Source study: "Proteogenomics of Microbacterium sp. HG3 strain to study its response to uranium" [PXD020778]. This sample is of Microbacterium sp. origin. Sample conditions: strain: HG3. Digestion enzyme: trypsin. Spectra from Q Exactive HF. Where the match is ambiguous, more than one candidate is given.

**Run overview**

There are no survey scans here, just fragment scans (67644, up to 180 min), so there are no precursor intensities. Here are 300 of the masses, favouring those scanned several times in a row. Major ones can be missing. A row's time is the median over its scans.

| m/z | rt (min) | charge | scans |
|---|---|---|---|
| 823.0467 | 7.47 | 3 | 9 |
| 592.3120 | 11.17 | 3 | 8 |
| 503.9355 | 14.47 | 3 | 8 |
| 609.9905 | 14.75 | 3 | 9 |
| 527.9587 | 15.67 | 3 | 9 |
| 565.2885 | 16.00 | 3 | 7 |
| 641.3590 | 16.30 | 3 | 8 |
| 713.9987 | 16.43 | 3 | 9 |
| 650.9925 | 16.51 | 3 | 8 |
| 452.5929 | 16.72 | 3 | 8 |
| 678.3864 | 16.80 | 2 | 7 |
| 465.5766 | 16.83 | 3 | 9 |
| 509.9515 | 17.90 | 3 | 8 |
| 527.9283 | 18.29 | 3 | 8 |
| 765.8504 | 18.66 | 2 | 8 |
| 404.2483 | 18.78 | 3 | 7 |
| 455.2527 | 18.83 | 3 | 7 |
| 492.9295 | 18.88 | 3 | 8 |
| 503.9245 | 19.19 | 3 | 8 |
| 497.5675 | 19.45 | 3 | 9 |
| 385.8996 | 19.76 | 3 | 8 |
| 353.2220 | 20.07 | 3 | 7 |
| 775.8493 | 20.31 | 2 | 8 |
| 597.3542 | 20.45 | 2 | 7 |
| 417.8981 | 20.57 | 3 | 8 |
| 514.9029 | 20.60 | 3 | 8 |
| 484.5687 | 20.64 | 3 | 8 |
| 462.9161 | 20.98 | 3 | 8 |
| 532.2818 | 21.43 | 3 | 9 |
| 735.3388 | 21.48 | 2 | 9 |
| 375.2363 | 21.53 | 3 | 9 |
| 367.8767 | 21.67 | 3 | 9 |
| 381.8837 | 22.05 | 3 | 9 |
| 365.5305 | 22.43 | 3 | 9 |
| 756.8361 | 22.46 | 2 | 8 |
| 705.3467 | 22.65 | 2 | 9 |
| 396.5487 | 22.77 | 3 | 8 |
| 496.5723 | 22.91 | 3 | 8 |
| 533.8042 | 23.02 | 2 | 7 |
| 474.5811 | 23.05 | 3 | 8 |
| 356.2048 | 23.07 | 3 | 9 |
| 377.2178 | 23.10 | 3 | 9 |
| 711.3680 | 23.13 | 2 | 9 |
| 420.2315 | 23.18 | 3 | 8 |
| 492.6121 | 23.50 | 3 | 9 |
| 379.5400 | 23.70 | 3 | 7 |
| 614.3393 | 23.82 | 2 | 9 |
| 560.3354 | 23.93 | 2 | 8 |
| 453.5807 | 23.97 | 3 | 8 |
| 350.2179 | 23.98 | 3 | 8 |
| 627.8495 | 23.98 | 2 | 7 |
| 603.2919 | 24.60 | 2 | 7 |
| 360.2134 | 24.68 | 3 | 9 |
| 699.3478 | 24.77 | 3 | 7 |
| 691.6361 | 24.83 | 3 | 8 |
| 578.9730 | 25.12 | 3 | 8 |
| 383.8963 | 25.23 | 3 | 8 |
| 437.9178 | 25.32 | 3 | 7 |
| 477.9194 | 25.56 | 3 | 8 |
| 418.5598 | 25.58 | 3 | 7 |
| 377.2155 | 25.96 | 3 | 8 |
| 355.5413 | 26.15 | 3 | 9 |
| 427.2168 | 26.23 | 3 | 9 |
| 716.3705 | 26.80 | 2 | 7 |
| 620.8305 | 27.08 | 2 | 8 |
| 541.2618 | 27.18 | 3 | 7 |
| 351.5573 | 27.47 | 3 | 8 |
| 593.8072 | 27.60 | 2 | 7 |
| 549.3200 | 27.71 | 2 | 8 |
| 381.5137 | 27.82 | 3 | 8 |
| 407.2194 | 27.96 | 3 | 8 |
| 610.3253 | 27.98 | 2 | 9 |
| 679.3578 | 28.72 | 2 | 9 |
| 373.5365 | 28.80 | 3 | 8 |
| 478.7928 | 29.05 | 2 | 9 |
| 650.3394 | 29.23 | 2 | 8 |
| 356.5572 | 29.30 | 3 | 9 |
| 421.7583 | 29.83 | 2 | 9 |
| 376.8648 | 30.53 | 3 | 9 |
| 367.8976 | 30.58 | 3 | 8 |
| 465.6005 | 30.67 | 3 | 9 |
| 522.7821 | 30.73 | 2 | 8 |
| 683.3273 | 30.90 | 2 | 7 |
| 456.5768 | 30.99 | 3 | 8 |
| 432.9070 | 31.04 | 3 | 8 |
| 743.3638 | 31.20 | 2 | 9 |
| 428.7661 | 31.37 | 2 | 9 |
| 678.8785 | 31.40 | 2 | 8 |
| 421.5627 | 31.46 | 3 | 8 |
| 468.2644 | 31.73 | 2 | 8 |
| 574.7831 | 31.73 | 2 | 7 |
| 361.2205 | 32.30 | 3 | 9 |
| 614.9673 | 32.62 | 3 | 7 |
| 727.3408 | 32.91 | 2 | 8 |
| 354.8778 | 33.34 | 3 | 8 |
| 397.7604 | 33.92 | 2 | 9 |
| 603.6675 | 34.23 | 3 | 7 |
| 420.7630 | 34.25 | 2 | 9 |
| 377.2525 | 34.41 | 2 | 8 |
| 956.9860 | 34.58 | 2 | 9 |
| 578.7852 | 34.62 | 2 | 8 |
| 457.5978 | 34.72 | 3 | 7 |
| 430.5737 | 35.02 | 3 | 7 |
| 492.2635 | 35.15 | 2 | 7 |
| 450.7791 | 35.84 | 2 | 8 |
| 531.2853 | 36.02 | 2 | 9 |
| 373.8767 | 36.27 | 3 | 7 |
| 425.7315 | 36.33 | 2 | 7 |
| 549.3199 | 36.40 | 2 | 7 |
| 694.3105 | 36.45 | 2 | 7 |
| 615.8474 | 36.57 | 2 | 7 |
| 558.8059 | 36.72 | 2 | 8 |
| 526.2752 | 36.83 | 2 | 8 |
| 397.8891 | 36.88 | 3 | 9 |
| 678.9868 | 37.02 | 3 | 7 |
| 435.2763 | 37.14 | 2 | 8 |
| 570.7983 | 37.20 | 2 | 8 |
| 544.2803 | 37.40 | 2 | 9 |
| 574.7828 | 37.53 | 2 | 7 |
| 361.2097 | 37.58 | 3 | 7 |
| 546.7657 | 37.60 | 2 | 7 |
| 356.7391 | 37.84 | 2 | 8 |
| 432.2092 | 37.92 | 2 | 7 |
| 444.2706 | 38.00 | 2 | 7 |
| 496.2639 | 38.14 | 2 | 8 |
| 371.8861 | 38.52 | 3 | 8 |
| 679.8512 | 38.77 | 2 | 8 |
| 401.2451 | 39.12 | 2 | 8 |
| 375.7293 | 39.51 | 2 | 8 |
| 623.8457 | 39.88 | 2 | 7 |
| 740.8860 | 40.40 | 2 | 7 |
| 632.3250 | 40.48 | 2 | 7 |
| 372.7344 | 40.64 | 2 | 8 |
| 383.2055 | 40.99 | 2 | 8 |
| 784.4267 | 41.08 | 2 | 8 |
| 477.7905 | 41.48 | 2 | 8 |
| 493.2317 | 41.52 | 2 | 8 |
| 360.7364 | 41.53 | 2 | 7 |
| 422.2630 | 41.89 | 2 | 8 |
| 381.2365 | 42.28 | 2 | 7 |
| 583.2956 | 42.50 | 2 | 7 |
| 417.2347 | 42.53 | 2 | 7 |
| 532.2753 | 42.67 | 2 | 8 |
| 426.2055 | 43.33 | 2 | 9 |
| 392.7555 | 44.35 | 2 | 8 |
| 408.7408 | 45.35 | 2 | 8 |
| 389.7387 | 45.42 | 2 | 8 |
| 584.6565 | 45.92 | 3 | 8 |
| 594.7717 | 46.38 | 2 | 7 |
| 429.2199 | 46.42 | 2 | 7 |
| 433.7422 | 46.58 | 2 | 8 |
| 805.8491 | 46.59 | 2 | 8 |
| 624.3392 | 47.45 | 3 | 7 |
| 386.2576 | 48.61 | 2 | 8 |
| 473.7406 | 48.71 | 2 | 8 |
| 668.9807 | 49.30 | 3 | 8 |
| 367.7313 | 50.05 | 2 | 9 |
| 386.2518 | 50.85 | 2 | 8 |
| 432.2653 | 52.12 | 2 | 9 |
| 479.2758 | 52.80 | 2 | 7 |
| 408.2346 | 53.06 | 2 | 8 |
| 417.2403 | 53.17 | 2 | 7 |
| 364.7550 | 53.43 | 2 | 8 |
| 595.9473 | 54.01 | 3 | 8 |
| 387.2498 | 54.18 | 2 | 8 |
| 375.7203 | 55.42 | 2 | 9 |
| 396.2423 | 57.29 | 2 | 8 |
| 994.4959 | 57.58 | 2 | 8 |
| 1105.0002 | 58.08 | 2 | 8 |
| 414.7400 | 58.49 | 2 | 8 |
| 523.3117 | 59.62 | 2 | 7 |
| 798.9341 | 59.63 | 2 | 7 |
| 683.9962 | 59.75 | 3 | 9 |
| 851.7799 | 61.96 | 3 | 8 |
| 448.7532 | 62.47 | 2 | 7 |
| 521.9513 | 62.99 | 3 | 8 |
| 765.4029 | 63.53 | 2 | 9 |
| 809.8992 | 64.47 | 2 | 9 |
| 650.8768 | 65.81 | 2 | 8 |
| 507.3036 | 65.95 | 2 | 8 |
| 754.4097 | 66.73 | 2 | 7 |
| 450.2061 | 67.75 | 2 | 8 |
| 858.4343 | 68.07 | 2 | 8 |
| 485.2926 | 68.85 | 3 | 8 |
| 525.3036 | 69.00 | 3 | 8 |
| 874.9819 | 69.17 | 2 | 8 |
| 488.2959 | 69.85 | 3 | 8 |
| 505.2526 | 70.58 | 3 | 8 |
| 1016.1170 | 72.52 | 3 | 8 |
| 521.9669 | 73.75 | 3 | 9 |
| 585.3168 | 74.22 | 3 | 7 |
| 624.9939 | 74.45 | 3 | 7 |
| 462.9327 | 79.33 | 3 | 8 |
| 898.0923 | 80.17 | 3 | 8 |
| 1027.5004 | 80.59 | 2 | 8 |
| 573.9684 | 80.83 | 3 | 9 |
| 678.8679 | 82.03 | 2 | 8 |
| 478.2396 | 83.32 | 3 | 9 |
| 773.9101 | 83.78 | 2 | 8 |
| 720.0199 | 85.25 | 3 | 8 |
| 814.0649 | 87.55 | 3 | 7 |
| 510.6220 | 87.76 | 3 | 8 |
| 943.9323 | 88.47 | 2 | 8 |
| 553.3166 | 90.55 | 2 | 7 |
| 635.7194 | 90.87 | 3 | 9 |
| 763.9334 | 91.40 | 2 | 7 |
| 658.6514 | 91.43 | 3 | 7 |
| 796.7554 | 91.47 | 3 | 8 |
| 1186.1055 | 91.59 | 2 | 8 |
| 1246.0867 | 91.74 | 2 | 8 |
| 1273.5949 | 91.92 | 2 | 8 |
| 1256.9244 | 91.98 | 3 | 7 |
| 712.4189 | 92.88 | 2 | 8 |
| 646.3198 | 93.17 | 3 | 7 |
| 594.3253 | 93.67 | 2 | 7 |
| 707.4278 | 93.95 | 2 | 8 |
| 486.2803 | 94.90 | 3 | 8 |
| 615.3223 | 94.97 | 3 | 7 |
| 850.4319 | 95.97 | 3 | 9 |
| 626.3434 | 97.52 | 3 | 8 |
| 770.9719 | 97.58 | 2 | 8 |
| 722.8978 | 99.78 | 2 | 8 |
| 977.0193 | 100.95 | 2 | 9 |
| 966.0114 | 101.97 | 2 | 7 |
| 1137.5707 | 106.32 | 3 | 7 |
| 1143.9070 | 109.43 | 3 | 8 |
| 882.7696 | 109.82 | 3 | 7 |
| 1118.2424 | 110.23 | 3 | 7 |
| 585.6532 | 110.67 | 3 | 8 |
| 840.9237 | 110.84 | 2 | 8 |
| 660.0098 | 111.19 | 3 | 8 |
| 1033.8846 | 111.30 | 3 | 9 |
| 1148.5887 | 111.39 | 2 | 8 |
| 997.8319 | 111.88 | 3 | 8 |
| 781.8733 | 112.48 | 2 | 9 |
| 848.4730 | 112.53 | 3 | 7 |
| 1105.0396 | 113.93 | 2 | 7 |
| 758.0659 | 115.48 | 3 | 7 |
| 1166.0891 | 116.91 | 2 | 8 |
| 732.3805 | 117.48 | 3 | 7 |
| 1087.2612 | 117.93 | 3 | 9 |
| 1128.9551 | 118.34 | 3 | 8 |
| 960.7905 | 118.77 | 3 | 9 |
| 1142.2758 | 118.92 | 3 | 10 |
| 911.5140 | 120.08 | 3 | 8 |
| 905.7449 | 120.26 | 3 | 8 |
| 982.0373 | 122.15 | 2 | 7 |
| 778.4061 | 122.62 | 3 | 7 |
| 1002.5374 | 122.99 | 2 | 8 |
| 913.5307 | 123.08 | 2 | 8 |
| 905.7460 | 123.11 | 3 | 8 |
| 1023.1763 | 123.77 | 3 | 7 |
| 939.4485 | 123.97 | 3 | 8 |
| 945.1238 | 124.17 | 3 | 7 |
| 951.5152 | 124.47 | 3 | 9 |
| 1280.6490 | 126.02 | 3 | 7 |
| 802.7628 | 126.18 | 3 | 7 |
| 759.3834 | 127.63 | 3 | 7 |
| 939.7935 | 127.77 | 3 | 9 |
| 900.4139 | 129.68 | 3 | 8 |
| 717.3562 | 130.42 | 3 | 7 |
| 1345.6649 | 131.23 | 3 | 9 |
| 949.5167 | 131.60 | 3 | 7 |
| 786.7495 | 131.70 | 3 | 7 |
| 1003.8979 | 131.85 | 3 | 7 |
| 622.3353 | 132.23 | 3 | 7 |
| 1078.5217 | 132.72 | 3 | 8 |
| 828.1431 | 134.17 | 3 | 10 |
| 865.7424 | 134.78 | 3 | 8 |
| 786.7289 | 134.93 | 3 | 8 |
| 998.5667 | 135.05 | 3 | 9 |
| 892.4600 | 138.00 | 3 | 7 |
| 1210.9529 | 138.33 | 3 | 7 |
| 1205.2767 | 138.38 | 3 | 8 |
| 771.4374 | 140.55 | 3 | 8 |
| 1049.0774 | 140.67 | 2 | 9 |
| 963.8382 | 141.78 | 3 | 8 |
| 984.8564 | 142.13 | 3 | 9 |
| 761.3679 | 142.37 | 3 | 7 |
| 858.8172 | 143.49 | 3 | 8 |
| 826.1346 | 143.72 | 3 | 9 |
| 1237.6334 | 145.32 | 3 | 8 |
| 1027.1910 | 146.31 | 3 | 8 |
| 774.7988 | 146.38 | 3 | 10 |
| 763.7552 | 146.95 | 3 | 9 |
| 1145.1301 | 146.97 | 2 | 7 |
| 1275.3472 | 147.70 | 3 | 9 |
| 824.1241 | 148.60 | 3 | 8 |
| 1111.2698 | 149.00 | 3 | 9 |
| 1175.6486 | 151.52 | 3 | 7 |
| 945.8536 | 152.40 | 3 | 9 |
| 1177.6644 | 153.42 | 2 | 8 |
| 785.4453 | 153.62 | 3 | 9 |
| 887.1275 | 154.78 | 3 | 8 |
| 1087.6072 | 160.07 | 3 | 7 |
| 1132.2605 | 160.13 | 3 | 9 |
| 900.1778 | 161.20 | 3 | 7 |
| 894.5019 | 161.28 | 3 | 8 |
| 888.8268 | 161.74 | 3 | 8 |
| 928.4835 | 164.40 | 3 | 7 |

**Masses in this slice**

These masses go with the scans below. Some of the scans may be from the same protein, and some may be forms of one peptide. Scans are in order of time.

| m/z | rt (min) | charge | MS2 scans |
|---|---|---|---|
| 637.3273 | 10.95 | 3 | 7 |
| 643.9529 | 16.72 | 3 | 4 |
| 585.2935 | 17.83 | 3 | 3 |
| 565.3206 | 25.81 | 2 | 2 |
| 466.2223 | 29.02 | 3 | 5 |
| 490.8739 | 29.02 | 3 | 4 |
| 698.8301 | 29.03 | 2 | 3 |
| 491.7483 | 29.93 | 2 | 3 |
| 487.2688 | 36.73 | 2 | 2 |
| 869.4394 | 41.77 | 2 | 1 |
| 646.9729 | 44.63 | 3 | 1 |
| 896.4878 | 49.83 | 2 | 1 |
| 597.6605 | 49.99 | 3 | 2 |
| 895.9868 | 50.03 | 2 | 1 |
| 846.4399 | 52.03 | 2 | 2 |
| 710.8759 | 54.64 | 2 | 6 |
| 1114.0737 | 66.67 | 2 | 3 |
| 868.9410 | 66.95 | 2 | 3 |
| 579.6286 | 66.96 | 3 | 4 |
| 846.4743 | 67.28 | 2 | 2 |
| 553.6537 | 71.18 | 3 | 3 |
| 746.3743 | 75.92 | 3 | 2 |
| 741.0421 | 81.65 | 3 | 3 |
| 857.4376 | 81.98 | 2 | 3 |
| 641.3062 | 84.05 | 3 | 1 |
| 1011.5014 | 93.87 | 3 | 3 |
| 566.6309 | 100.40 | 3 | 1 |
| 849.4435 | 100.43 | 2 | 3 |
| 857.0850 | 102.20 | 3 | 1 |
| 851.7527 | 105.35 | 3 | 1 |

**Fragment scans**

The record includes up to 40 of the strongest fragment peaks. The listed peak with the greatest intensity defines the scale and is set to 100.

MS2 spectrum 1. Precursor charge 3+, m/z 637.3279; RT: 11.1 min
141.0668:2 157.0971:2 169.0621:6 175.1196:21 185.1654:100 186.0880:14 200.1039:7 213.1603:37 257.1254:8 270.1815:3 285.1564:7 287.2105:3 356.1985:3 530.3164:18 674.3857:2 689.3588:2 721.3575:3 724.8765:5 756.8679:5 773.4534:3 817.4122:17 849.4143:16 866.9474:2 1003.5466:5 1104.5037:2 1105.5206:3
Best match: IVGQAAM(+15.99)EHAAGLDAQRR
Confidence: 0.90
Protein: FAD-binding protein (NMQ05_03100, A0ACD4B7N3, Microbacterium maritypicum)
Annotated peaks: 157.0971 is int VG, 175.1196 is y1, 185.1654 is a2, 186.0880 is int GQ, 200.1039 is int QA, 213.1603 is b2, 257.1254 is int GQA, 270.1815 is b3, 285.1564 is int VGQ, 530.3164 is y4, 689.3588 is y13-CH4SO^2+, 721.3575 is y13^2+, 724.8765 is y14-CH4SO^2+, 756.8679 is y14^2+, 817.4122 is y16-CH4SO^2+, 849.4143 is y16^2+

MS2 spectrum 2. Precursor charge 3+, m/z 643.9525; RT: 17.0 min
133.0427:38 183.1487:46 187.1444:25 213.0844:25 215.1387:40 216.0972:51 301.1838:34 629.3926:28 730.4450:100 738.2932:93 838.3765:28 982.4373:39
Best match: SQLDHEGASGPIC(+57.02)KEC(+57.02)AA
Confidence: 0.60
Protein: dUTPase (MLI01_19680, A0A4Y4BB40, Microbacterium maritypicum), if the peptide is right
Annotated peaks: 133.0427 is C(cam) immonium, 216.0972 is b2, 301.1838 is a3, 738.2932 is y6, 838.3765 is b8, 982.4373 is b10

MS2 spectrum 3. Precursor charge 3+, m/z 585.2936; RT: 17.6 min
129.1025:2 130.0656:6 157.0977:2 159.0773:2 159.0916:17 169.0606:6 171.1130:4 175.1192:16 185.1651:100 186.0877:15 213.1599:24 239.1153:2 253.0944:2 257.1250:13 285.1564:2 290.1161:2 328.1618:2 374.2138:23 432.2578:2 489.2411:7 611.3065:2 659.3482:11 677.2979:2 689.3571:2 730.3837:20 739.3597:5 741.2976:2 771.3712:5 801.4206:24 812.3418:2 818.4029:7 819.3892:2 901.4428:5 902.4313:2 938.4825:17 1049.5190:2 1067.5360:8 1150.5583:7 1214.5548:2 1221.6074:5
Against scan 1, this peptide measures about 156.10 Da lighter. Shared peaks include scan 1's b2 and y1. Shifted by that mass: that scan's y4 to 374.2138 (y3 here).
Best match: IVGQAAM(+15.99)EHAAGLDAQR
Confidence: 0.99
Protein: FAD-binding protein (NMQ05_03100, A0ACD4B7N3, Microbacterium maritypicum)
Annotated peaks: 129.1025 is int VG-CO, 157.0977 is int VG, 171.1130 is int GL, 175.1192 is y1, 185.1651 is a2, 186.0877 is int GQ, 213.1599 is b2, 257.1250 is int GQA, 285.1564 is int VGQ, 290.1161 is int AAM(+15.99), 328.1618 is int GQAA, 374.2138 is y3, 489.2411 is y4, 659.3482 is y6, 730.3837 is y7, 801.4206 is y8, 938.4825 is y9, 1049.5190 is y10-H2O, 1150.5583 is y11-CH4SO, 1214.5548 is y11

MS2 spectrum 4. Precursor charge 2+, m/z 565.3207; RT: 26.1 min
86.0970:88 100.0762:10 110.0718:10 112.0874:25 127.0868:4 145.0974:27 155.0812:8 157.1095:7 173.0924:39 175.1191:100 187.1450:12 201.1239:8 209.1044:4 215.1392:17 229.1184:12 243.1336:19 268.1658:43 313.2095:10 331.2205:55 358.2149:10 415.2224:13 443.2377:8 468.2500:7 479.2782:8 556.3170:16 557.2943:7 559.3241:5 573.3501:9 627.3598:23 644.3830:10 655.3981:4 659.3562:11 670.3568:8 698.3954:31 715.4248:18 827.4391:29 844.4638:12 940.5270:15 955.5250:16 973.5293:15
Best match: ATLEAALERR
Confidence: 0.99
Protein: FAD-binding protein (NMQ05_03100, A0ACD4B7N3, Microbacterium maritypicum)
Annotated peaks: 86.0970 is L/I immonium, 112.0874 is R-NH3 immonium, 145.0974 is a2, 155.0812 is b2-H2O, 157.1095 is y1-H2O, 173.0924 is b2, 175.1191 is y1, 187.1450 is int TL-CO, 215.1392 is int TL, 243.1336 is int LE, 268.1658 is b3-H2O, 313.2095 is y2-H2O, 331.2205 is y2, 358.2149 is y6^2+, 415.2224 is b4, 443.2377 is y3-NH3, 468.2500 is b5-H2O, 479.2782 is y8^2+, 556.3170 is parent-H2O^2+, 557.2943 is b6, 573.3501 is y4, 627.3598 is y5-NH3, 644.3830 is y5, 698.3954 is y6-NH3, 715.4248 is y6, 827.4391 is y7-NH3, 844.4638 is y7, 940.5270 is y8-NH3, 955.5250 is b9

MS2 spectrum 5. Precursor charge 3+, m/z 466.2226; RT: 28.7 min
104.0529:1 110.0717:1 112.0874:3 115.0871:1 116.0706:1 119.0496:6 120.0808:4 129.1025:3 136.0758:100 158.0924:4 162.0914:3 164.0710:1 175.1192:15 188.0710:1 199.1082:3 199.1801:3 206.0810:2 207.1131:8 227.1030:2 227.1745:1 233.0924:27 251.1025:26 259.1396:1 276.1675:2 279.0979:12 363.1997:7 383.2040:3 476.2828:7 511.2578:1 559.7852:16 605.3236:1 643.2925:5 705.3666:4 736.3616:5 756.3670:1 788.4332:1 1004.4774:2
Best match: YDPERMELSTR
Confidence: 0.99
Protein: FAD-binding protein (NMQ05_03100, A0ACD4B7N3, Microbacterium maritypicum)
Annotated peaks: 104.0529 is M immonium, 112.0874 is R-NH3 immonium, 136.0758 is Y immonium, 158.0924 is y1-NH3, 175.1192 is y1, 199.1082 is int PE-CO, 227.1030 is int PE, 251.1025 is a2, 259.1396 is y2-NH3, 276.1675 is y2, 279.0979 is b2, 363.1997 is y3, 383.2040 is int PER, 476.2828 is y4, 511.2578 is y8^2+, 559.7852 is y9^2+, 605.3236 is y5, 643.2925 is b5-H2O, 736.3616 is y6, 756.3670 is int PERMEL, 1004.4774 is y8-NH3

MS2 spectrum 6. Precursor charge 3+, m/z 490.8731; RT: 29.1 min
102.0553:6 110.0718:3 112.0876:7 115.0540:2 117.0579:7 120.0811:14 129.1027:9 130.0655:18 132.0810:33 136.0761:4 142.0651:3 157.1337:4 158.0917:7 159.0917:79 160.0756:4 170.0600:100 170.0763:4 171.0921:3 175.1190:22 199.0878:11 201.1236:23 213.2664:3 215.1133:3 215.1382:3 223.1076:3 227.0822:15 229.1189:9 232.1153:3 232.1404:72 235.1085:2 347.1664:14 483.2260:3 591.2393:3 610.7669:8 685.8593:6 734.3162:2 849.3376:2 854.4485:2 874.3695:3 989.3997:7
Best match: WGM(+15.99)DFAREDDGR
Confidence: 0.90
Protein: FAD-binding protein (NMQ05_03100, A0ACD4B7N3, Microbacterium maritypicum)
Annotated peaks: 102.0553 is E immonium, 112.0876 is R-NH3 immonium, 120.0811 is F immonium, 158.0917 is y1-NH3, 159.0917 is W immonium, 175.1190 is y1, 215.1133 is y2-NH3, 232.1404 is y2, 347.1664 is y3, 483.2260 is y8^2+, 591.2393 is y5

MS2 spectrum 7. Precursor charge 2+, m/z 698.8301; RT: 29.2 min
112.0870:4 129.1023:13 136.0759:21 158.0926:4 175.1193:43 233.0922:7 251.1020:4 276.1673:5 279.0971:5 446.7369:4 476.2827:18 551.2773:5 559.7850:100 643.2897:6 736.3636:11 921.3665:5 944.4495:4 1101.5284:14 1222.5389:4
Same neutral mass as scan 5, in a different charge state. The peaks in common include scan 5's b2, y1, y2, y4, y6 and y9^2+.
Best match: YDPERMELSTR
Confidence: 0.99
Protein: FAD-binding protein (NMQ05_03100, A0ACD4B7N3, Microbacterium maritypicum)
Annotated peaks: 112.0870 is R-NH3 immonium, 136.0759 is Y immonium, 158.0926 is y1-NH3, 175.1193 is y1, 251.1020 is a2, 276.1673 is y2, 279.0971 is b2, 446.7369 is y7^2+, 476.2827 is y4, 559.7850 is y9^2+, 643.2897 is b5-H2O, 736.3636 is y6, 1101.5284 is y9-NH3, 1222.5389 is b10

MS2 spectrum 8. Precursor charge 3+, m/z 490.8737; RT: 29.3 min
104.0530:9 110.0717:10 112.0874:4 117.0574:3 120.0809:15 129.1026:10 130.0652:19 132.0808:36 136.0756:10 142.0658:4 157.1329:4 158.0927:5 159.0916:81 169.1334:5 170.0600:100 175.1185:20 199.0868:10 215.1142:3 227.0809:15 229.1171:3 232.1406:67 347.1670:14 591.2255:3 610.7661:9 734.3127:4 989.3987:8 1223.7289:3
Same precursor as scan 6 and at about the same time. Recurring here: that scan's y1, y2, y3 and y5.
Best match: WGM(+15.99)DFAREDDGR
Confidence: 0.90
Protein: FAD-binding protein (NMQ05_03100, A0ACD4B7N3, Microbacterium maritypicum)
Annotated peaks: 104.0530 is M immonium, 112.0874 is R-NH3 immonium, 120.0809 is F immonium, 158.0927 is y1-NH3, 159.0916 is W immonium, 175.1185 is y1, 215.1142 is y2-NH3, 232.1406 is y2, 347.1670 is y3, 591.2255 is y5

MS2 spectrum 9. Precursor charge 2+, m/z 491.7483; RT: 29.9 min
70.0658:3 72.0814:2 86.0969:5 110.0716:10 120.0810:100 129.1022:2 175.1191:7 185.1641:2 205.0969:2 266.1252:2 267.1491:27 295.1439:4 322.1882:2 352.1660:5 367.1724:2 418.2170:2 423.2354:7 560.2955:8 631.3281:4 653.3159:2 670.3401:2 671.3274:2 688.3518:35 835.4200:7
Best match: FFGAHTFR
Confidence: 0.99
Protein: FAD-binding protein (NMQ05_03100, A0ACD4B7N3, Microbacterium maritypicum)
Annotated peaks: 110.0716 is H immonium, 120.0810 is F immonium, 175.1191 is y1, 205.0969 is int FG, 266.1252 is int GAH, 267.1491 is a2, 295.1439 is b2, 322.1882 is y2, 352.1660 is b3, 367.1724 is int GAHT, 418.2170 is y7^2+, 423.2354 is y3, 560.2955 is y4, 631.3281 is y5, 670.3401 is y6-H2O, 671.3274 is y6-NH3, 688.3518 is y6, 835.4200 is y7

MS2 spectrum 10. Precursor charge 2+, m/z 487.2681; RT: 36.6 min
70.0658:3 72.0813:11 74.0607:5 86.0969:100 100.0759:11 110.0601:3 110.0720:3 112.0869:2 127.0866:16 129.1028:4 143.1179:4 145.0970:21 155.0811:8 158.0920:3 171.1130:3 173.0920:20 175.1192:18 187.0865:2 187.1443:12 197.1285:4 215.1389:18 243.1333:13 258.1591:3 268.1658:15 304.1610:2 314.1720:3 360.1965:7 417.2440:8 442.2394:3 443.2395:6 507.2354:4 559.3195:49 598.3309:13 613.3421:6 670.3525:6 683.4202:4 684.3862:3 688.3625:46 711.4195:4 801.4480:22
Compared with scan 4, this peptide measures about 156.11 Da lighter. Shared peaks include scan 4's b2 and y1. Moved by the same mass: that scan's y4 to 417.2440 (y3 here), y6 to 559.3195 (y5 here), y7 to 688.3625 (y6 here).
Best match: ATLEAALER
Confidence: 0.99
Protein: FAD-binding protein (NMQ05_03100, A0ACD4B7N3, Microbacterium maritypicum)
Annotated peaks: 74.0607 is T immonium, 86.0969 is L/I immonium, 112.0869 is R-NH3 immonium, 145.0970 is a2, 155.0811 is b2-H2O, 158.0920 is y1-NH3, 173.0920 is b2, 175.1192 is y1, 187.1443 is int TL-CO, 197.1285 is int TL-H2O, 215.1389 is int TL, 243.1333 is int LE, 268.1658 is b3-H2O, 304.1610 is y2, 314.1720 is int LEA, 417.2440 is y3, 443.2395 is y8-NH3^2+, 559.3195 is y5, 670.3525 is y6-H2O, 688.3625 is y6, 801.4480 is y7
Looks chimeric with: RGEVVGIAGLM(+15.99)GAGR (3+), giving 360.1965 is y4, 442.2394 is b4, 507.2354 is y5, 598.3309 is b6, 711.4195 is b7

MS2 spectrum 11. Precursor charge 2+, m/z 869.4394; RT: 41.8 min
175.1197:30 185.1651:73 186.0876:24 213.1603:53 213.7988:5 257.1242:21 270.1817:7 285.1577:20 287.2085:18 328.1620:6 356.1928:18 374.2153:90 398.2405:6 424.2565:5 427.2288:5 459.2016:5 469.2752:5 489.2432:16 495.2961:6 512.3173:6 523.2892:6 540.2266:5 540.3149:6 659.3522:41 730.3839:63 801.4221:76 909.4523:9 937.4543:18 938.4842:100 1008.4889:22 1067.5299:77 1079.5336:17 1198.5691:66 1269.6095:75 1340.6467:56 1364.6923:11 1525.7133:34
Compared with scan 3, this peptide measures about 15.99 Da lighter. The peaks in common include that scan's b2, y1, y3, y4, y6, y7, y8 and y9. Moved by the same mass: that scan's y11 to 1198.5691.
Best match: IVGQAAMEHAAGLDAQR
Confidence: 0.99
Protein: FAD-binding protein (NMQ05_03100, A0ACD4B7N3, Microbacterium maritypicum)
Annotated peaks: 175.1197 is y1, 185.1651 is a2, 186.0876 is int GQ, 213.1603 is b2, 257.1242 is int GQA, 270.1817 is b3, 285.1577 is int VGQ, 328.1620 is int GQAA, 356.1928 is int VGQA, 374.2153 is y3, 398.2405 is b4, 469.2752 is b5, 489.2432 is y4, 512.3173 is a6, 523.2892 is b6-NH3, 540.3149 is b6, 659.3522 is y6, 730.3839 is y7, 801.4221 is y8, 937.4543 is b9, 938.4842 is y9, 1008.4889 is b10, 1067.5299 is y10, 1079.5336 is b11, 1198.5691 is y11, 1269.6095 is y12, 1340.6467 is y13, 1525.7133 is y15

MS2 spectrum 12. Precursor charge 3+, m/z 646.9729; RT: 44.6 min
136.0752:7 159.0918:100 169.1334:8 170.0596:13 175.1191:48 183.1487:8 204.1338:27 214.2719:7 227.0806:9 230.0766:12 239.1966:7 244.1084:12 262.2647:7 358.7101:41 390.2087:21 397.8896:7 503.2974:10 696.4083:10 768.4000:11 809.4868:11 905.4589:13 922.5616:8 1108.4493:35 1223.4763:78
Best match: WGMDFAREDDGRISQR
Confidence: 0.90
Protein: FAD-binding protein (NMQ05_03100, A0ACD4B7N3, Microbacterium maritypicum)
Annotated peaks: 159.0918 is W immonium, 175.1191 is y1, 244.1084 is b2, 358.7101 is y6^2+, 390.2087 is y3, 503.2974 is y4, 1108.4493 is b9, 1223.4763 is b10

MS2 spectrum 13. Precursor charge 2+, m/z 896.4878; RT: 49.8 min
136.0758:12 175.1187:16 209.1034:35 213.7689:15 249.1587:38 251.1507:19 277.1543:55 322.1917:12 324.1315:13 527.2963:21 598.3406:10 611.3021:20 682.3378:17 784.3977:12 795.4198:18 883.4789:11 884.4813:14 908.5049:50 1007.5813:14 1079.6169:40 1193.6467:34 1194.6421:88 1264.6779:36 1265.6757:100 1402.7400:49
Best match: YLIHADAVILAAGGHNR picked at isotope +1
Confidence: 0.99
Protein: FAD-binding protein (NMQ05_03100, A0ACD4B7N3, Microbacterium maritypicum)
Annotated peaks: 136.0758 is Y immonium, 175.1187 is y1, 209.1034 is int HA, 249.1587 is a2, 251.1507 is int IH, 277.1543 is b2, 324.1315 is int HAD, 527.2963 is b4, 598.3406 is b5, 611.3021 is y6, 682.3378 is y7, 784.3977 is b7, 795.4198 is y8, 883.4789 is b8, 884.4813 is b8 isotope, 908.5049 is y9, 1007.5813 is y10, 1193.6467 is y12, 1194.6421 is y12 isotope, 1264.6779 is y13, 1265.6757 is y13 isotope

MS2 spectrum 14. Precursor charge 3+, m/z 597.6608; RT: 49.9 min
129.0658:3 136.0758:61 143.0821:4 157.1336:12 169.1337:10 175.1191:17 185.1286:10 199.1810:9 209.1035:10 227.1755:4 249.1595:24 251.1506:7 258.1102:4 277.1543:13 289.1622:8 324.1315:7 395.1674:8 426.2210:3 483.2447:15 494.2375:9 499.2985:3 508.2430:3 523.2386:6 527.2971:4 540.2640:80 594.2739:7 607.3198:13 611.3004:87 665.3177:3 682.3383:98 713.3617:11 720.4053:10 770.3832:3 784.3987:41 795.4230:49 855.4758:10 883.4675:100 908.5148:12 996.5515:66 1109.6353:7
Best match: YLIHADAVILAAGGHNR
Confidence: 0.99
Protein: FAD-binding protein (NMQ05_03100, A0ACD4B7N3, Microbacterium maritypicum)
Annotated peaks: 129.0658 is int AG, 136.0758 is Y immonium, 143.0821 is int AA, 157.1336 is int LA-CO, 175.1191 is y1, 185.1286 is int LA, 199.1810 is int LI-CO, 209.1035 is int HA, 227.1755 is int LI, 249.1595 is a2, 251.1506 is int IH, 258.1102 is int ADA, 277.1543 is b2, 289.1622 is y2, 324.1315 is int HAD, 395.1674 is int HADA, 426.2210 is y3, 483.2447 is y4, 523.2386 is y5-NH3, 527.2971 is b4, 540.2640 is y5, 594.2739 is y6-NH3, 611.3004 is y6, 665.3177 is y7-NH3, 682.3383 is y7, 713.3617 is b6, 784.3987 is b7, 795.4230 is y8, 855.4758 is a8, 883.4675 is b8, 908.5148 is y9, 996.5515 is b9, 1109.6353 is b10

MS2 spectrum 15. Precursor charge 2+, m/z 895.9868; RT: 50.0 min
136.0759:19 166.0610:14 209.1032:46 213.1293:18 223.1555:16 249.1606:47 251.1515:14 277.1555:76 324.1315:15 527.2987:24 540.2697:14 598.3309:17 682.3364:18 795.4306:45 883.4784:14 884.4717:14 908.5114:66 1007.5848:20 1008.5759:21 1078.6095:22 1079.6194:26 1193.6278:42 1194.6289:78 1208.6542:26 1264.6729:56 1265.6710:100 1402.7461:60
The same neutral mass as scan 14, at another charge and at about the same time. Recurring here: that scan's b2, b4, b8, y5, y7, y8 and y9.
Best match: YLIHADAVILAAGGHNR
Confidence: 0.99
Protein: FAD-binding protein (NMQ05_03100, A0ACD4B7N3, Microbacterium maritypicum)
Annotated peaks: 136.0759 is Y immonium, 209.1032 is int HA, 223.1555 is int IH-CO, 249.1606 is a2, 251.1515 is int IH, 277.1555 is b2, 324.1315 is int HAD, 527.2987 is b4, 540.2697 is y5, 598.3309 is b5, 682.3364 is y7, 795.4306 is y8, 883.4784 is b8, 908.5114 is y9, 1007.5848 is y10, 1078.6095 is y11, 1079.6194 is y11 isotope, 1193.6278 is y12, 1264.6729 is y13

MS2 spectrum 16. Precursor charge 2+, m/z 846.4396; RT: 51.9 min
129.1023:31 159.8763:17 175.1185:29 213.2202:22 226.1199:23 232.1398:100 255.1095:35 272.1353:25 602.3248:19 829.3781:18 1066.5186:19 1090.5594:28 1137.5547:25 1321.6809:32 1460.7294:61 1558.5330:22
Best match: DRVALAAYTEIQEGR
Confidence: 0.99
Protein: FAD-binding protein (NMQ05_03100, A0ACD4B7N3, Microbacterium maritypicum)
Annotated peaks: 175.1185 is y1, 232.1398 is y2, 255.1095 is b2-NH3, 272.1353 is b2, 602.3248 is y5, 1066.5186 is y9, 1090.5594 is b10, 1137.5547 is y10, 1321.6809 is y12, 1460.7294 is b13

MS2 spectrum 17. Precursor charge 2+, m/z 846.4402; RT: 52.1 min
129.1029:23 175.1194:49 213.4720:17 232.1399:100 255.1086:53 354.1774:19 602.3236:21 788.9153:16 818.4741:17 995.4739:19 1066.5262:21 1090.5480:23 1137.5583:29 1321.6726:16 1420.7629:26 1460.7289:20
Same precursor as scan 16 and at about the same time. Recurring here: scan 16's b10, b13, y1, y2, y5, y9, y10 and y12.
Best match: DRVALAAYTEIQEGR
Confidence: 0.99
Protein: FAD-binding protein (NMQ05_03100, A0ACD4B7N3, Microbacterium maritypicum)
Annotated peaks: 175.1194 is y1, 232.1399 is y2, 255.1086 is b2-NH3, 354.1774 is b3-NH3, 602.3236 is y5, 788.9153 is y14^2+, 995.4739 is y8, 1066.5262 is y9, 1090.5480 is b10, 1137.5583 is y10, 1321.6726 is y12, 1420.7629 is y13, 1460.7289 is b13

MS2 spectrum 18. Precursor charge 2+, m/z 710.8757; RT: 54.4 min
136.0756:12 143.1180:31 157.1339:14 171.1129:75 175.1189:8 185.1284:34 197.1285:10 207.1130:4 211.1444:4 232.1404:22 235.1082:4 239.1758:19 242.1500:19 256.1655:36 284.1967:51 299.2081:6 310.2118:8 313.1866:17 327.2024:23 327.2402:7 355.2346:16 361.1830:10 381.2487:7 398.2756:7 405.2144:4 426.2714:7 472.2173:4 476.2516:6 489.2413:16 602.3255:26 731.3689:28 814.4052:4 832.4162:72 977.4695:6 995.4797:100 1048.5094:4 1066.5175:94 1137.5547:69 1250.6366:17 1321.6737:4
Against scan 16, this peptide measures about 271.13 Da lighter. The peaks in common include that scan's y1, y2, y5, y9, y10 and y12.
Best match: VALAAYTEIQEGR
Confidence: 0.99
Protein: FAD-binding protein (NMQ05_03100, A0ACD4B7N3, Microbacterium maritypicum)
Annotated peaks: 136.0756 is Y immonium, 143.1180 is a2, 157.1339 is int AL-CO, 171.1129 is b2, 175.1189 is y1, 185.1284 is int AL, 207.1130 is int AY-CO, 232.1404 is y2, 235.1082 is int AY, 242.1500 is int IQ, 256.1655 is int ALA, 284.1967 is b3, 327.2024 is int ALAA, 327.2402 is a4, 355.2346 is b4, 361.1830 is y3, 398.2756 is a5, 426.2714 is b5, 472.2173 is y4-NH3, 489.2413 is y4, 602.3255 is y5, 731.3689 is y6, 814.4052 is y7-H2O, 832.4162 is y7, 977.4695 is y8-H2O, 995.4797 is y8, 1048.5094 is y9-H2O, 1066.5175 is y9, 1137.5547 is y10, 1250.6366 is y11, 1321.6737 is y12

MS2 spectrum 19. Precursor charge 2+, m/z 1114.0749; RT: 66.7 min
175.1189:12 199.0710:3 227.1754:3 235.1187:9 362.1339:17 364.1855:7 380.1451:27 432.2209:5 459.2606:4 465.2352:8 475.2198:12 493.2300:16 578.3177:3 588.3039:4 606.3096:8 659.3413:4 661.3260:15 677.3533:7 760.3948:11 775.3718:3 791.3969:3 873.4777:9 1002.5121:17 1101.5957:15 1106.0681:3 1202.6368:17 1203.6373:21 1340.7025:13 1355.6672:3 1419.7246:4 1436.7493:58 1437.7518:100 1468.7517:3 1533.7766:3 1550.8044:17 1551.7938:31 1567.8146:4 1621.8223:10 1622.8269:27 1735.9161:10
Best match: ESYLLANPHTVEIVTQGAER
Confidence: 0.99
Protein: FAD-binding protein (NMQ05_03100, A0ACD4B7N3, Microbacterium maritypicum)
Annotated peaks: 175.1189 is y1, 199.0710 is b2-H2O, 227.1754 is int LL, 235.1187 is int PH, 362.1339 is b3-H2O, 364.1855 is int SYL, 380.1451 is b3, 432.2209 is y4, 465.2352 is a4, 475.2198 is b4-H2O, 493.2300 is b4, 578.3177 is a5, 588.3039 is b5-H2O, 606.3096 is b5, 659.3413 is b6-H2O, 661.3260 is y6, 677.3533 is b6, 760.3948 is y7, 791.3969 is b7, 873.4777 is y8, 1002.5121 is y9, 1101.5957 is y10, 1202.6368 is y11, 1203.6373 is y11 isotope, 1419.7246 is y13-NH3, 1436.7493 is y13, 1437.7518 is y13 isotope, 1533.7766 is y14-NH3, 1550.8044 is y14, 1621.8223 is y15

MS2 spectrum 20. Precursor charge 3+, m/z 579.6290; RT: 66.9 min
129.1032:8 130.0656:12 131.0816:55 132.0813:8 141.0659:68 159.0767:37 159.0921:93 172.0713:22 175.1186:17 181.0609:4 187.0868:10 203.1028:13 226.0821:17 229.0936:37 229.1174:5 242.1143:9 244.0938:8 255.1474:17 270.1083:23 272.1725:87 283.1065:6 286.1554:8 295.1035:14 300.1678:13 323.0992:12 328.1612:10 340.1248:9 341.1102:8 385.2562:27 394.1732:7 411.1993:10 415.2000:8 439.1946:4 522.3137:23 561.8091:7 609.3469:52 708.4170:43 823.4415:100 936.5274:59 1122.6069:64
Best match: GTENGGVWLDVSHLPR
Confidence: 0.99
Protein: FAD-binding protein (NMQ05_03100, A0ACD4B7N3, Microbacterium maritypicum)
Annotated peaks: 131.0816 is a2, 141.0659 is b2-H2O, 159.0767 is b2, 159.0921 is W immonium, 172.0713 is int NG, 175.1186 is y1, 226.0821 is int EN-H2O, 229.0936 is int NGG, 229.1174 is int LD, 244.0938 is int EN, 255.1474 is y2-NH3, 270.1083 is b3-H2O, 272.1725 is y2, 286.1554 is int VW, 328.1612 is int NGGV, 385.2562 is y3, 415.2000 is int WLD, 439.1946 is int DVSH, 522.3137 is y4, 561.8091 is y9^2+, 609.3469 is y5, 708.4170 is y6, 823.4415 is y7, 936.5274 is y8, 1122.6069 is y9

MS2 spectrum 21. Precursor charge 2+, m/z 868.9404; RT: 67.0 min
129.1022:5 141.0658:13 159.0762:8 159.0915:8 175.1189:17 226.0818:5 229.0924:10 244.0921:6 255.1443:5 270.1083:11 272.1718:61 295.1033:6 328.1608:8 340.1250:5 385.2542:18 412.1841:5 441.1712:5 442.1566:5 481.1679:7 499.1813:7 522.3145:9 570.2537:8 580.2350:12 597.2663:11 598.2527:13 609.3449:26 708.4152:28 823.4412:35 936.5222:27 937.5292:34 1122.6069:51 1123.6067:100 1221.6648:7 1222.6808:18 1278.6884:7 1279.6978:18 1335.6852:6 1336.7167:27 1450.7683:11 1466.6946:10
Same neutral mass as scan 20, at another charge and at about the same time. The peaks in common include scan 20's y2, y3, y4, y5, y6, y7, y8 and y9.
Best match: GTENGGVWLDVSHLPR
Confidence: 0.99
Protein: FAD-binding protein (NMQ05_03100, A0ACD4B7N3, Microbacterium maritypicum)
Annotated peaks: 141.0658 is b2-H2O, 159.0762 is b2, 159.0915 is W immonium, 175.1189 is y1, 226.0818 is int EN-H2O, 229.0924 is int NGG, 244.0921 is int EN, 255.1443 is y2-NH3, 270.1083 is b3-H2O, 272.1718 is y2, 328.1608 is int NGGV, 385.2542 is y3, 441.1712 is b5-H2O, 442.1566 is b5-NH3, 499.1813 is b6-NH3, 522.3145 is y4, 597.2663 is b7-H2O, 598.2527 is b7-NH3, 609.3449 is y5, 708.4152 is y6, 823.4412 is y7, 936.5222 is y8, 1122.6069 is y9, 1221.6648 is y10, 1278.6884 is y11

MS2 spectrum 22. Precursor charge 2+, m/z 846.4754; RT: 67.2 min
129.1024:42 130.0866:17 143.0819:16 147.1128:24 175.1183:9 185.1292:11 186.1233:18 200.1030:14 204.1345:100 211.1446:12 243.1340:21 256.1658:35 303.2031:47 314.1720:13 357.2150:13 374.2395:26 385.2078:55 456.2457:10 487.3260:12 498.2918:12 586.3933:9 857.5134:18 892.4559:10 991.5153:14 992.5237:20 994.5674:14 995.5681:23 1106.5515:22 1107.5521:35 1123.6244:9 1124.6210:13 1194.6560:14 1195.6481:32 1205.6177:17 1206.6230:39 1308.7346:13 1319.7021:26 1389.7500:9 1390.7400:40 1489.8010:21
Best match: AAIEIAEHGVDVLAVGK
Confidence: 0.90
Protein: FAD-binding protein (NMQ05_03100, A0ACD4B7N3, Microbacterium maritypicum)
Annotated peaks: 129.1024 is y1-H2O, 130.0866 is y1-NH3, 143.0819 is b2, 147.1128 is y1, 185.1292 is int AI, 186.1233 is y2-H2O, 204.1345 is y2, 243.1340 is int IE, 256.1658 is b3, 303.2031 is y3, 314.1720 is int AIE, 357.2150 is y4-NH3, 374.2395 is y4, 385.2078 is b4, 487.3260 is y5, 498.2918 is b5, 586.3933 is y6, 857.5134 is y9, 892.4559 is b9, 991.5153 is b10, 994.5674 is y10, 1106.5515 is b11, 1123.6244 is y11, 1194.6560 is y12, 1205.6177 is b12, 1389.7500 is b14

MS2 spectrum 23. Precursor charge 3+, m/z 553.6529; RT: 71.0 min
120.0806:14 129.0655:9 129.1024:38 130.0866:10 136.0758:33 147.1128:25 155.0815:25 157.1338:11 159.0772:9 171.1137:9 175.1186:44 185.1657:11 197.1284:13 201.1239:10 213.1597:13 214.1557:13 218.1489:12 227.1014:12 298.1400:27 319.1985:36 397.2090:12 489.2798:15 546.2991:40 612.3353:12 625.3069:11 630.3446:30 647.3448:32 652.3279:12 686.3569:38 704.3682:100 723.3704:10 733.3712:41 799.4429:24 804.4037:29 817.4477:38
Best match: QISTTVLVIGTGGSGLR
Confidence: 0.90
Protein: FAD-binding protein (NMQ05_03100, A0ACD4B7N3, Microbacterium maritypicum)
Annotated peaks: 159.0772 is int GT, 171.1137 is int IG, 175.1186 is y1, 185.1657 is int VL-CO, 201.1239 is int IS, 213.1597 is int VL, 214.1557 is a2, 489.2798 is y5, 546.2991 is y6, 612.3353 is b6-H2O, 630.3446 is b6, 647.3448 is y7, 686.3569 is y8-H2O, 704.3682 is y8, 799.4429 is y9-H2O, 817.4477 is y9

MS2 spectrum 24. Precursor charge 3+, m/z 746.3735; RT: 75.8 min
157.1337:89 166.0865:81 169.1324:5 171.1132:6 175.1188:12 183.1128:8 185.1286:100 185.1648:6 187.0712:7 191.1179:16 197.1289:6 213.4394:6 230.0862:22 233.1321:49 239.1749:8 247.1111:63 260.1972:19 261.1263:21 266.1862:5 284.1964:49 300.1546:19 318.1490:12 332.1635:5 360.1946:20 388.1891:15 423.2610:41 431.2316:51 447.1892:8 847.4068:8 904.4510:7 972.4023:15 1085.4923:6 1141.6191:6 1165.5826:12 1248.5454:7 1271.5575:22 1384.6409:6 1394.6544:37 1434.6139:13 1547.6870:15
Best match: AIVM(+15.99)IGEIGGDAEERAADYIK
Confidence: 0.90
Protein: Succinate--CoA ligase [ADP-forming] subunit alpha (sucD, A0AAJ5VD31, Microbacterium maritypicum)
Annotated peaks: 157.1337 is a2, 171.1132 is int IG, 185.1286 is b2, 187.0712 is int GE, 233.1321 is int M(+15.99)I-CO, 247.1111 is int VM(+15.99), 260.1972 is y2, 261.1263 is int M(+15.99)I, 266.1862 is b3-H2O, 284.1964 is b3, 300.1546 is int IGE, 318.1490 is int M(+15.99)IG, 360.1946 is int IVM(+15.99), 423.2610 is y3, 431.2316 is b4, 447.1892 is int M(+15.99)IGE, 847.4068 is y16^2+, 1165.5826 is y10, 1394.6544 is y13

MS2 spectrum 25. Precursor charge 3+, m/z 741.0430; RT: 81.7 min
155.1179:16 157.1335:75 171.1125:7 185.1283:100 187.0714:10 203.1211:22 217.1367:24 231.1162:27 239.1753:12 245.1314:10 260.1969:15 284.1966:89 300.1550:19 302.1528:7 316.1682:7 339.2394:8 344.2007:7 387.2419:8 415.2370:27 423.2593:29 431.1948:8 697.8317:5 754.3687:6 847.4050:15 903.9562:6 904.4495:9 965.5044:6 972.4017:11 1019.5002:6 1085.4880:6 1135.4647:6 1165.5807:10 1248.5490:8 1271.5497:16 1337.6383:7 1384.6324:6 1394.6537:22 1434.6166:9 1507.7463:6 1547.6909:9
Relative to scan 24, the neutral mass is about 15.99 Da lighter. The peaks in common include that scan's b2, b3, y2, y3, y10, y13 and y16^2+. Moved by the same mass: that scan's b4 to 415.2370.
Best match: AIVMIGEIGGDAEERAADYIK
Confidence: 0.99
Protein: Succinate--CoA ligase [ADP-forming] subunit alpha (sucD, A0AAJ5VD31, Microbacterium maritypicum)
Annotated peaks: 157.1335 is a2, 171.1125 is int IG, 185.1283 is b2, 187.0714 is int GE, 203.1211 is int VM-CO, 217.1367 is int MI-CO, 231.1162 is int VM, 245.1314 is int MI, 260.1969 is y2, 284.1966 is b3, 300.1550 is int IGE, 302.1528 is int MIG, 344.2007 is int IVM, 387.2419 is a4, 415.2370 is b4, 423.2593 is y3, 431.1948 is int MIGE, 697.8317 is y13^2+, 754.3687 is y14^2+, 847.4050 is y16^2+, 965.5044 is y8, 1165.5807 is y10, 1337.6383 is y12, 1394.6537 is y13, 1507.7463 is y14

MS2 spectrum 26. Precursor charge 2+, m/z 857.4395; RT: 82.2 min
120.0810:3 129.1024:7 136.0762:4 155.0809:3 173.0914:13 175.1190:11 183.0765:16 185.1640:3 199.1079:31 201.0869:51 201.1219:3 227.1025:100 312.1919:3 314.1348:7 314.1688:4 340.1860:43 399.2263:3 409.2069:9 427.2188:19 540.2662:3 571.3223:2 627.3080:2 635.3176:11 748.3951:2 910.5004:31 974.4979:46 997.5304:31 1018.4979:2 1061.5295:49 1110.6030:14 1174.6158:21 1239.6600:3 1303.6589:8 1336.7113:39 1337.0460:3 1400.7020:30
Best match: EAIPEISPEIAELM(+15.99)R
Confidence: 0.99
Protein: FAD-binding protein (NMQ05_03100, A0ACD4B7N3, Microbacterium maritypicum)
Annotated peaks: 173.0914 is a2, 175.1190 is y1, 183.0765 is b2-H2O, 199.1079 is int PE-CO, 201.0869 is b2, 201.1219 is int IS, 227.1025 is int PE, 314.1348 is int SPE, 314.1688 is b3, 340.1860 is int IPE, 427.2188 is int PEIS, 540.2662 is b5, 571.3223 is y5-CH4SO, 635.3176 is y5, 748.3951 is y6, 910.5004 is y8-CH4SO, 974.4979 is y8, 997.5304 is y9-CH4SO, 1061.5295 is y9, 1174.6158 is y10, 1239.6600 is y11-CH4SO, 1303.6589 is y11, 1336.7113 is y12-CH4SO, 1400.7020 is y12

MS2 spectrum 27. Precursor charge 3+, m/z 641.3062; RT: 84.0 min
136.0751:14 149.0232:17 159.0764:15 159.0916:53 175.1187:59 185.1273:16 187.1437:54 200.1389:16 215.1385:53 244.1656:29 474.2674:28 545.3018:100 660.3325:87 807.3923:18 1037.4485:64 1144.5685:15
Best match: QDEAKTLVDDFDAAVER
Confidence: 0.90
Annotated peaks: 175.1187 is y1, 187.1437 is int TL-CO, 200.1389 is int AK, 215.1385 is int TL, 474.2674 is y4, 545.3018 is y5, 660.3325 is y6, 807.3923 is y7, 1037.4485 is y9

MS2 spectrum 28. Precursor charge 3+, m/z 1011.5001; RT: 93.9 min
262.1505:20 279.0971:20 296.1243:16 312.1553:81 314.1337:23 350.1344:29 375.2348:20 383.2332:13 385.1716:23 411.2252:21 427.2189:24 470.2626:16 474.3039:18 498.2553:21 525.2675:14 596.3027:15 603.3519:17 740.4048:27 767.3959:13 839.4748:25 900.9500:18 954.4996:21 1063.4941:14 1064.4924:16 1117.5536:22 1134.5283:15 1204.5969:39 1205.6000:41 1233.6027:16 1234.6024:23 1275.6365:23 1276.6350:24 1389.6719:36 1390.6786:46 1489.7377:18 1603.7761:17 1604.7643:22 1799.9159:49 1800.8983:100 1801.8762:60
Best match: APSELSSLYDAVPVDVNASYDVHEVISR
Confidence: 0.99
Annotated peaks: 262.1505 is y2, 279.0971 is int YD, 296.1243 is int PSE-H2O, 312.1553 is int PVD, 314.1337 is int PSE, 350.1344 is int YDA, 375.2348 is y3, 385.1716 is b4, 411.2252 is int VPVD, 427.2189 is int PSEL, 470.2626 is a5, 474.3039 is y4, 498.2553 is b5, 525.2675 is int PVDVN, 596.3027 is int PVDVNA, 603.3519 is y5, 740.4048 is y6, 767.3959 is b8-H2O, 839.4748 is y7, 954.4996 is y8, 1063.4941 is b10, 1064.4924 is b10 isotope, 1117.5536 is y9, 1134.5283 is b11, 1204.5969 is y10, 1205.6000 is a12, 1233.6027 is b12, 1234.6024 is b12 isotope, 1275.6365 is y11, 1276.6350 is y11 isotope, 1389.6719 is y12, 1390.6786 is y12 isotope, 1603.7761 is y14

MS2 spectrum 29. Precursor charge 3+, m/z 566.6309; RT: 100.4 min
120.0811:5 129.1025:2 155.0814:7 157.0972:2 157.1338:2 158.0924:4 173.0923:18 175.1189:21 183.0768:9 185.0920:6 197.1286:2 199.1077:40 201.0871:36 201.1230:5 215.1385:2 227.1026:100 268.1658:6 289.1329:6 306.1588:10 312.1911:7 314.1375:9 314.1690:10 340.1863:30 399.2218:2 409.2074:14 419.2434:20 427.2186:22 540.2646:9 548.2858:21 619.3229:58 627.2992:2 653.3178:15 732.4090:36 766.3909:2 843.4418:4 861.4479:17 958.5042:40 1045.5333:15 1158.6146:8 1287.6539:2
Compared with scan 26, this peptide measures about 15.99 Da lighter. Recurring here: that scan's b2, b3, b5 and y1. Moved by the same mass: that scan's y5 to 619.3229, y6 to 732.4090, y8 to 958.5042, y9 to 1045.5333, y10 to 1158.6146.
Best match: EAIPEISPEIAELMR
Confidence: 0.99
Protein: FAD-binding protein (NMQ05_03100, A0ACD4B7N3, Microbacterium maritypicum)
Annotated peaks: 157.0972 is int SP-CO, 158.0924 is y1-NH3, 173.0923 is a2, 175.1189 is y1, 183.0768 is b2-H2O, 185.0920 is int SP, 199.1077 is int PE-CO, 201.0871 is b2, 201.1230 is int IS, 227.1026 is int PE, 289.1329 is y2-NH3, 306.1588 is y2, 314.1690 is b3, 340.1863 is int IPE, 419.2434 is y3, 427.2186 is int PEIS, 540.2646 is b5, 548.2858 is y4, 619.3229 is y5, 653.3178 is int PEISPE, 732.4090 is y6, 843.4418 is y7-H2O, 861.4479 is y7, 958.5042 is y8, 1045.5333 is y9, 1158.6146 is y10, 1287.6539 is y11

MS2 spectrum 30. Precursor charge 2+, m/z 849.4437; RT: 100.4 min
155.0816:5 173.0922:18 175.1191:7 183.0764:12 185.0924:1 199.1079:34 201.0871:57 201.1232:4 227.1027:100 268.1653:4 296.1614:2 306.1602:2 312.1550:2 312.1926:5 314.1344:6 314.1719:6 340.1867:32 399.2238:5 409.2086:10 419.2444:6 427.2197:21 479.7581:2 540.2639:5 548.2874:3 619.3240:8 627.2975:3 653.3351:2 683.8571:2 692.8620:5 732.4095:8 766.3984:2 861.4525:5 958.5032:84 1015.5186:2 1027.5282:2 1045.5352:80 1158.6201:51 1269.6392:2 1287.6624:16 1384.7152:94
The same neutral mass as scan 29, at another charge and at about the same time. Shared peaks include scan 29's y4, y5, y6, y7, y8, y9, y10 and y11.
Best match: EAIPEISPEIAELMR
Confidence: 0.99
Protein: FAD-binding protein (NMQ05_03100, A0ACD4B7N3, Microbacterium maritypicum)
Annotated peaks: 173.0922 is a2, 175.1191 is y1, 183.0764 is b2-H2O, 185.0924 is int SP, 199.1079 is int PE-CO, 201.0871 is b2, 201.1232 is int IS, 227.1027 is int PE, 296.1614 is b3-H2O, 306.1602 is y2, 314.1344 is int SPE, 314.1719 is b3, 340.1867 is int IPE, 419.2444 is y3, 427.2197 is int PEIS, 479.7581 is y8^2+, 540.2639 is b5, 548.2874 is y4, 619.3240 is y5, 683.8571 is y12-H2O^2+, 692.8620 is y12^2+, 732.4095 is y6, 861.4525 is y7, 958.5032 is y8, 1027.5282 is y9-H2O, 1045.5352 is y9, 1158.6201 is y10, 1287.6624 is y11, 1384.7152 is y12

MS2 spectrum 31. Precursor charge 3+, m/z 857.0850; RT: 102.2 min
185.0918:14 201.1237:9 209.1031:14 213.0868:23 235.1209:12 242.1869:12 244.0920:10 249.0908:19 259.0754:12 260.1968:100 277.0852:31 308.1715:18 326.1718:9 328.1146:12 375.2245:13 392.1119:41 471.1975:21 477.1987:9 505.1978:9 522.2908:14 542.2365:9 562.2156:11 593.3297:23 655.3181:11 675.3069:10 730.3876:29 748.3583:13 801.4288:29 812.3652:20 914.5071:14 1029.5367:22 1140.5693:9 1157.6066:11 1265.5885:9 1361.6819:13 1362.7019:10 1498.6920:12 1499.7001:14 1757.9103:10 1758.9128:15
Best match: M(+15.99)EDIGIHPDIAGFQDLAHAFDLK
Confidence: 0.99
Protein: FAD-binding protein (NMQ05_03100, A0ACD4B7N3, Microbacterium maritypicum)
Annotated peaks: 209.1031 is int AH, 213.0868 is b2-CH4SO, 235.1209 is int HP, 242.1869 is y2-H2O, 244.0920 is int QD, 249.0908 is a2, 259.0754 is b2-H2O, 260.1968 is y2, 277.0852 is b2, 308.1715 is int GIH, 326.1718 is int PDI, 328.1146 is b3-CH4SO, 375.2245 is y3, 392.1119 is b3, 471.1975 is int HAFD, 477.1987 is a4, 505.1978 is b4, 522.2908 is y4, 562.2156 is b5, 593.3297 is y5, 675.3069 is b6, 730.3876 is y6, 748.3583 is b7-CH4SO, 801.4288 is y7, 812.3652 is b7, 914.5071 is y8, 1029.5367 is y9, 1140.5693 is y10-NH3, 1157.6066 is y10, 1265.5885 is b12, 1361.6819 is y12, 1757.9103 is y16, 1758.9128 is y16 isotope

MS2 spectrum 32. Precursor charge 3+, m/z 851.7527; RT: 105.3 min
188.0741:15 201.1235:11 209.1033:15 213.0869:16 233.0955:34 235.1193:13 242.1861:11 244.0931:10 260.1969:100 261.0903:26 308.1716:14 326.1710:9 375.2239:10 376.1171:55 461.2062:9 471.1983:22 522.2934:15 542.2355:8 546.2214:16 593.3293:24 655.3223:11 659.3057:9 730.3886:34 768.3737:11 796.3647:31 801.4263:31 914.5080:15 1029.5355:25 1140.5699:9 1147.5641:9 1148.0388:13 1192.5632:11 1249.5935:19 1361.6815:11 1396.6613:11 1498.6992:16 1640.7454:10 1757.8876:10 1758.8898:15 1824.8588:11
Compared with scan 31, the neutral mass is about 16.00 Da lighter. Shared peaks include that scan's y4, y5, y6, y7, y8, y9, y12 and y16. Moved by the same mass: scan 31's b2 to 261.0903, b3 to 376.1171, b5 to 546.2214, b6 to 659.3057, b7 to 796.3647.
Best match: MEDIGIHPDIAGFQDLAHAFDLK
Confidence: 0.99
Protein: FAD-binding protein (NMQ05_03100, A0ACD4B7N3, Microbacterium maritypicum)
Annotated peaks: 209.1033 is int AH, 213.0869 is int PD, 233.0955 is a2, 235.1193 is int HP, 242.1861 is y2-H2O, 244.0931 is int QD, 260.1969 is y2, 261.0903 is b2, 308.1716 is int GIH, 326.1710 is int PDI, 375.2239 is y3, 376.1171 is b3, 471.1983 is int HAFD, 522.2934 is y4, 546.2214 is b5, 593.3293 is y5, 659.3057 is b6, 730.3886 is y6, 768.3737 is a7, 796.3647 is b7, 801.4263 is y7, 914.5080 is y8, 1029.5355 is y9, 1140.5699 is y10-NH3, 1192.5632 is b11, 1249.5935 is b12, 1361.6815 is y12, 1396.6613 is b13, 1757.8876 is y16, 1758.8898 is y16 isotope

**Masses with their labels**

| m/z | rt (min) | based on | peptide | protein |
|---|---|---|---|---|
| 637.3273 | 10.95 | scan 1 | IVGQAAM(+15.99)EHAAGLDAQRR | FAD-binding protein (A0ACD4B7N3) |
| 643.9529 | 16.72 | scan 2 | SQLDHEGASGPIC(+57.02)KEC(+57.02)AA (uncertain) | dUTPase (A0A4Y4BB40), if the peptide is right |
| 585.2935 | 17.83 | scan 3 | IVGQAAM(+15.99)EHAAGLDAQR | FAD-binding protein (A0ACD4B7N3) |
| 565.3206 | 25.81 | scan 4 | ATLEAALERR | FAD-binding protein (A0ACD4B7N3) |
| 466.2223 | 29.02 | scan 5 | YDPERMELSTR | FAD-binding protein (A0ACD4B7N3) |
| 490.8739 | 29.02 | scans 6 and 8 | WGM(+15.99)DFAREDDGR | FAD-binding protein (A0ACD4B7N3) |
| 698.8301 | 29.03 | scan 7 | YDPERMELSTR | FAD-binding protein (A0ACD4B7N3) |
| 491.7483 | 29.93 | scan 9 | FFGAHTFR | FAD-binding protein (A0ACD4B7N3) |
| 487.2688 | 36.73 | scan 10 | ATLEAALER | FAD-binding protein (A0ACD4B7N3) |
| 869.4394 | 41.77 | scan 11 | IVGQAAMEHAAGLDAQR | FAD-binding protein (A0ACD4B7N3) |
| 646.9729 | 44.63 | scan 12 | WGMDFAREDDGRISQR | FAD-binding protein (A0ACD4B7N3) |
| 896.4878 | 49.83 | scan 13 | YLIHADAVILAAGGHNR picked at isotope +1 | FAD-binding protein (A0ACD4B7N3) |
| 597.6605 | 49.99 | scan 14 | YLIHADAVILAAGGHNR | FAD-binding protein (A0ACD4B7N3) |
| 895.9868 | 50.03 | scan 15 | YLIHADAVILAAGGHNR | FAD-binding protein (A0ACD4B7N3) |
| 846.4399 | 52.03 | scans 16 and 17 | DRVALAAYTEIQEGR | FAD-binding protein (A0ACD4B7N3) |
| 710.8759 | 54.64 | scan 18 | VALAAYTEIQEGR | FAD-binding protein (A0ACD4B7N3) |
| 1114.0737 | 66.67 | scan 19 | ESYLLANPHTVEIVTQGAER | FAD-binding protein (A0ACD4B7N3) |
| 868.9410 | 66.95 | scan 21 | GTENGGVWLDVSHLPR | FAD-binding protein (A0ACD4B7N3) |
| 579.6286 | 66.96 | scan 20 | GTENGGVWLDVSHLPR | FAD-binding protein (A0ACD4B7N3) |
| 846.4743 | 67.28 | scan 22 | AAIEIAEHGVDVLAVGK | FAD-binding protein (A0ACD4B7N3) |
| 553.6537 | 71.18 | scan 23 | QISTTVLVIGTGGSGLR | FAD-binding protein (A0ACD4B7N3) |
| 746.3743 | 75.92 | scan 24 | AIVM(+15.99)IGEIGGDAEERAADYIK | sucD |
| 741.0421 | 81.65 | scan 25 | AIVMIGEIGGDAEERAADYIK | sucD |
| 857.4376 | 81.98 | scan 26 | EAIPEISPEIAELM(+15.99)R | FAD-binding protein (A0ACD4B7N3) |
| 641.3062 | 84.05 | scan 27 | QDEAKTLVDDFDAAVER | - |
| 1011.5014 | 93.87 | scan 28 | APSELSSLYDAVPVDVNASYDVHEVISR | - |
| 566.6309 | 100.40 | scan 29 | EAIPEISPEIAELMR | FAD-binding protein (A0ACD4B7N3) |
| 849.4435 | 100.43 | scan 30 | EAIPEISPEIAELMR | FAD-binding protein (A0ACD4B7N3) |
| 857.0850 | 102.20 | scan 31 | M(+15.99)EDIGIHPDIAGFQDLAHAFDLK | FAD-binding protein (A0ACD4B7N3) |
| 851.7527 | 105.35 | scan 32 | MEDIGIHPDIAGFQDLAHAFDLK | FAD-binding protein (A0ACD4B7N3) |

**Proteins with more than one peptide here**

- Scans 1, 3, 4, 5, 6, 7, 8, 9, 10, 11, 12, 13, 14, 15, 16, 17, 18, 19, 20, 21, 22, 23, 26, 29, 30, 31 and 32: 17 peptides of FAD-binding protein (NMQ05_03100, A0ACD4B7N3, Microbacterium maritypicum). These scans cover residues 7-40, 78-97, 105-128, 186-202, 276-317, 401-418, 480-502, 510-519 and 552-566 of its 576 residues.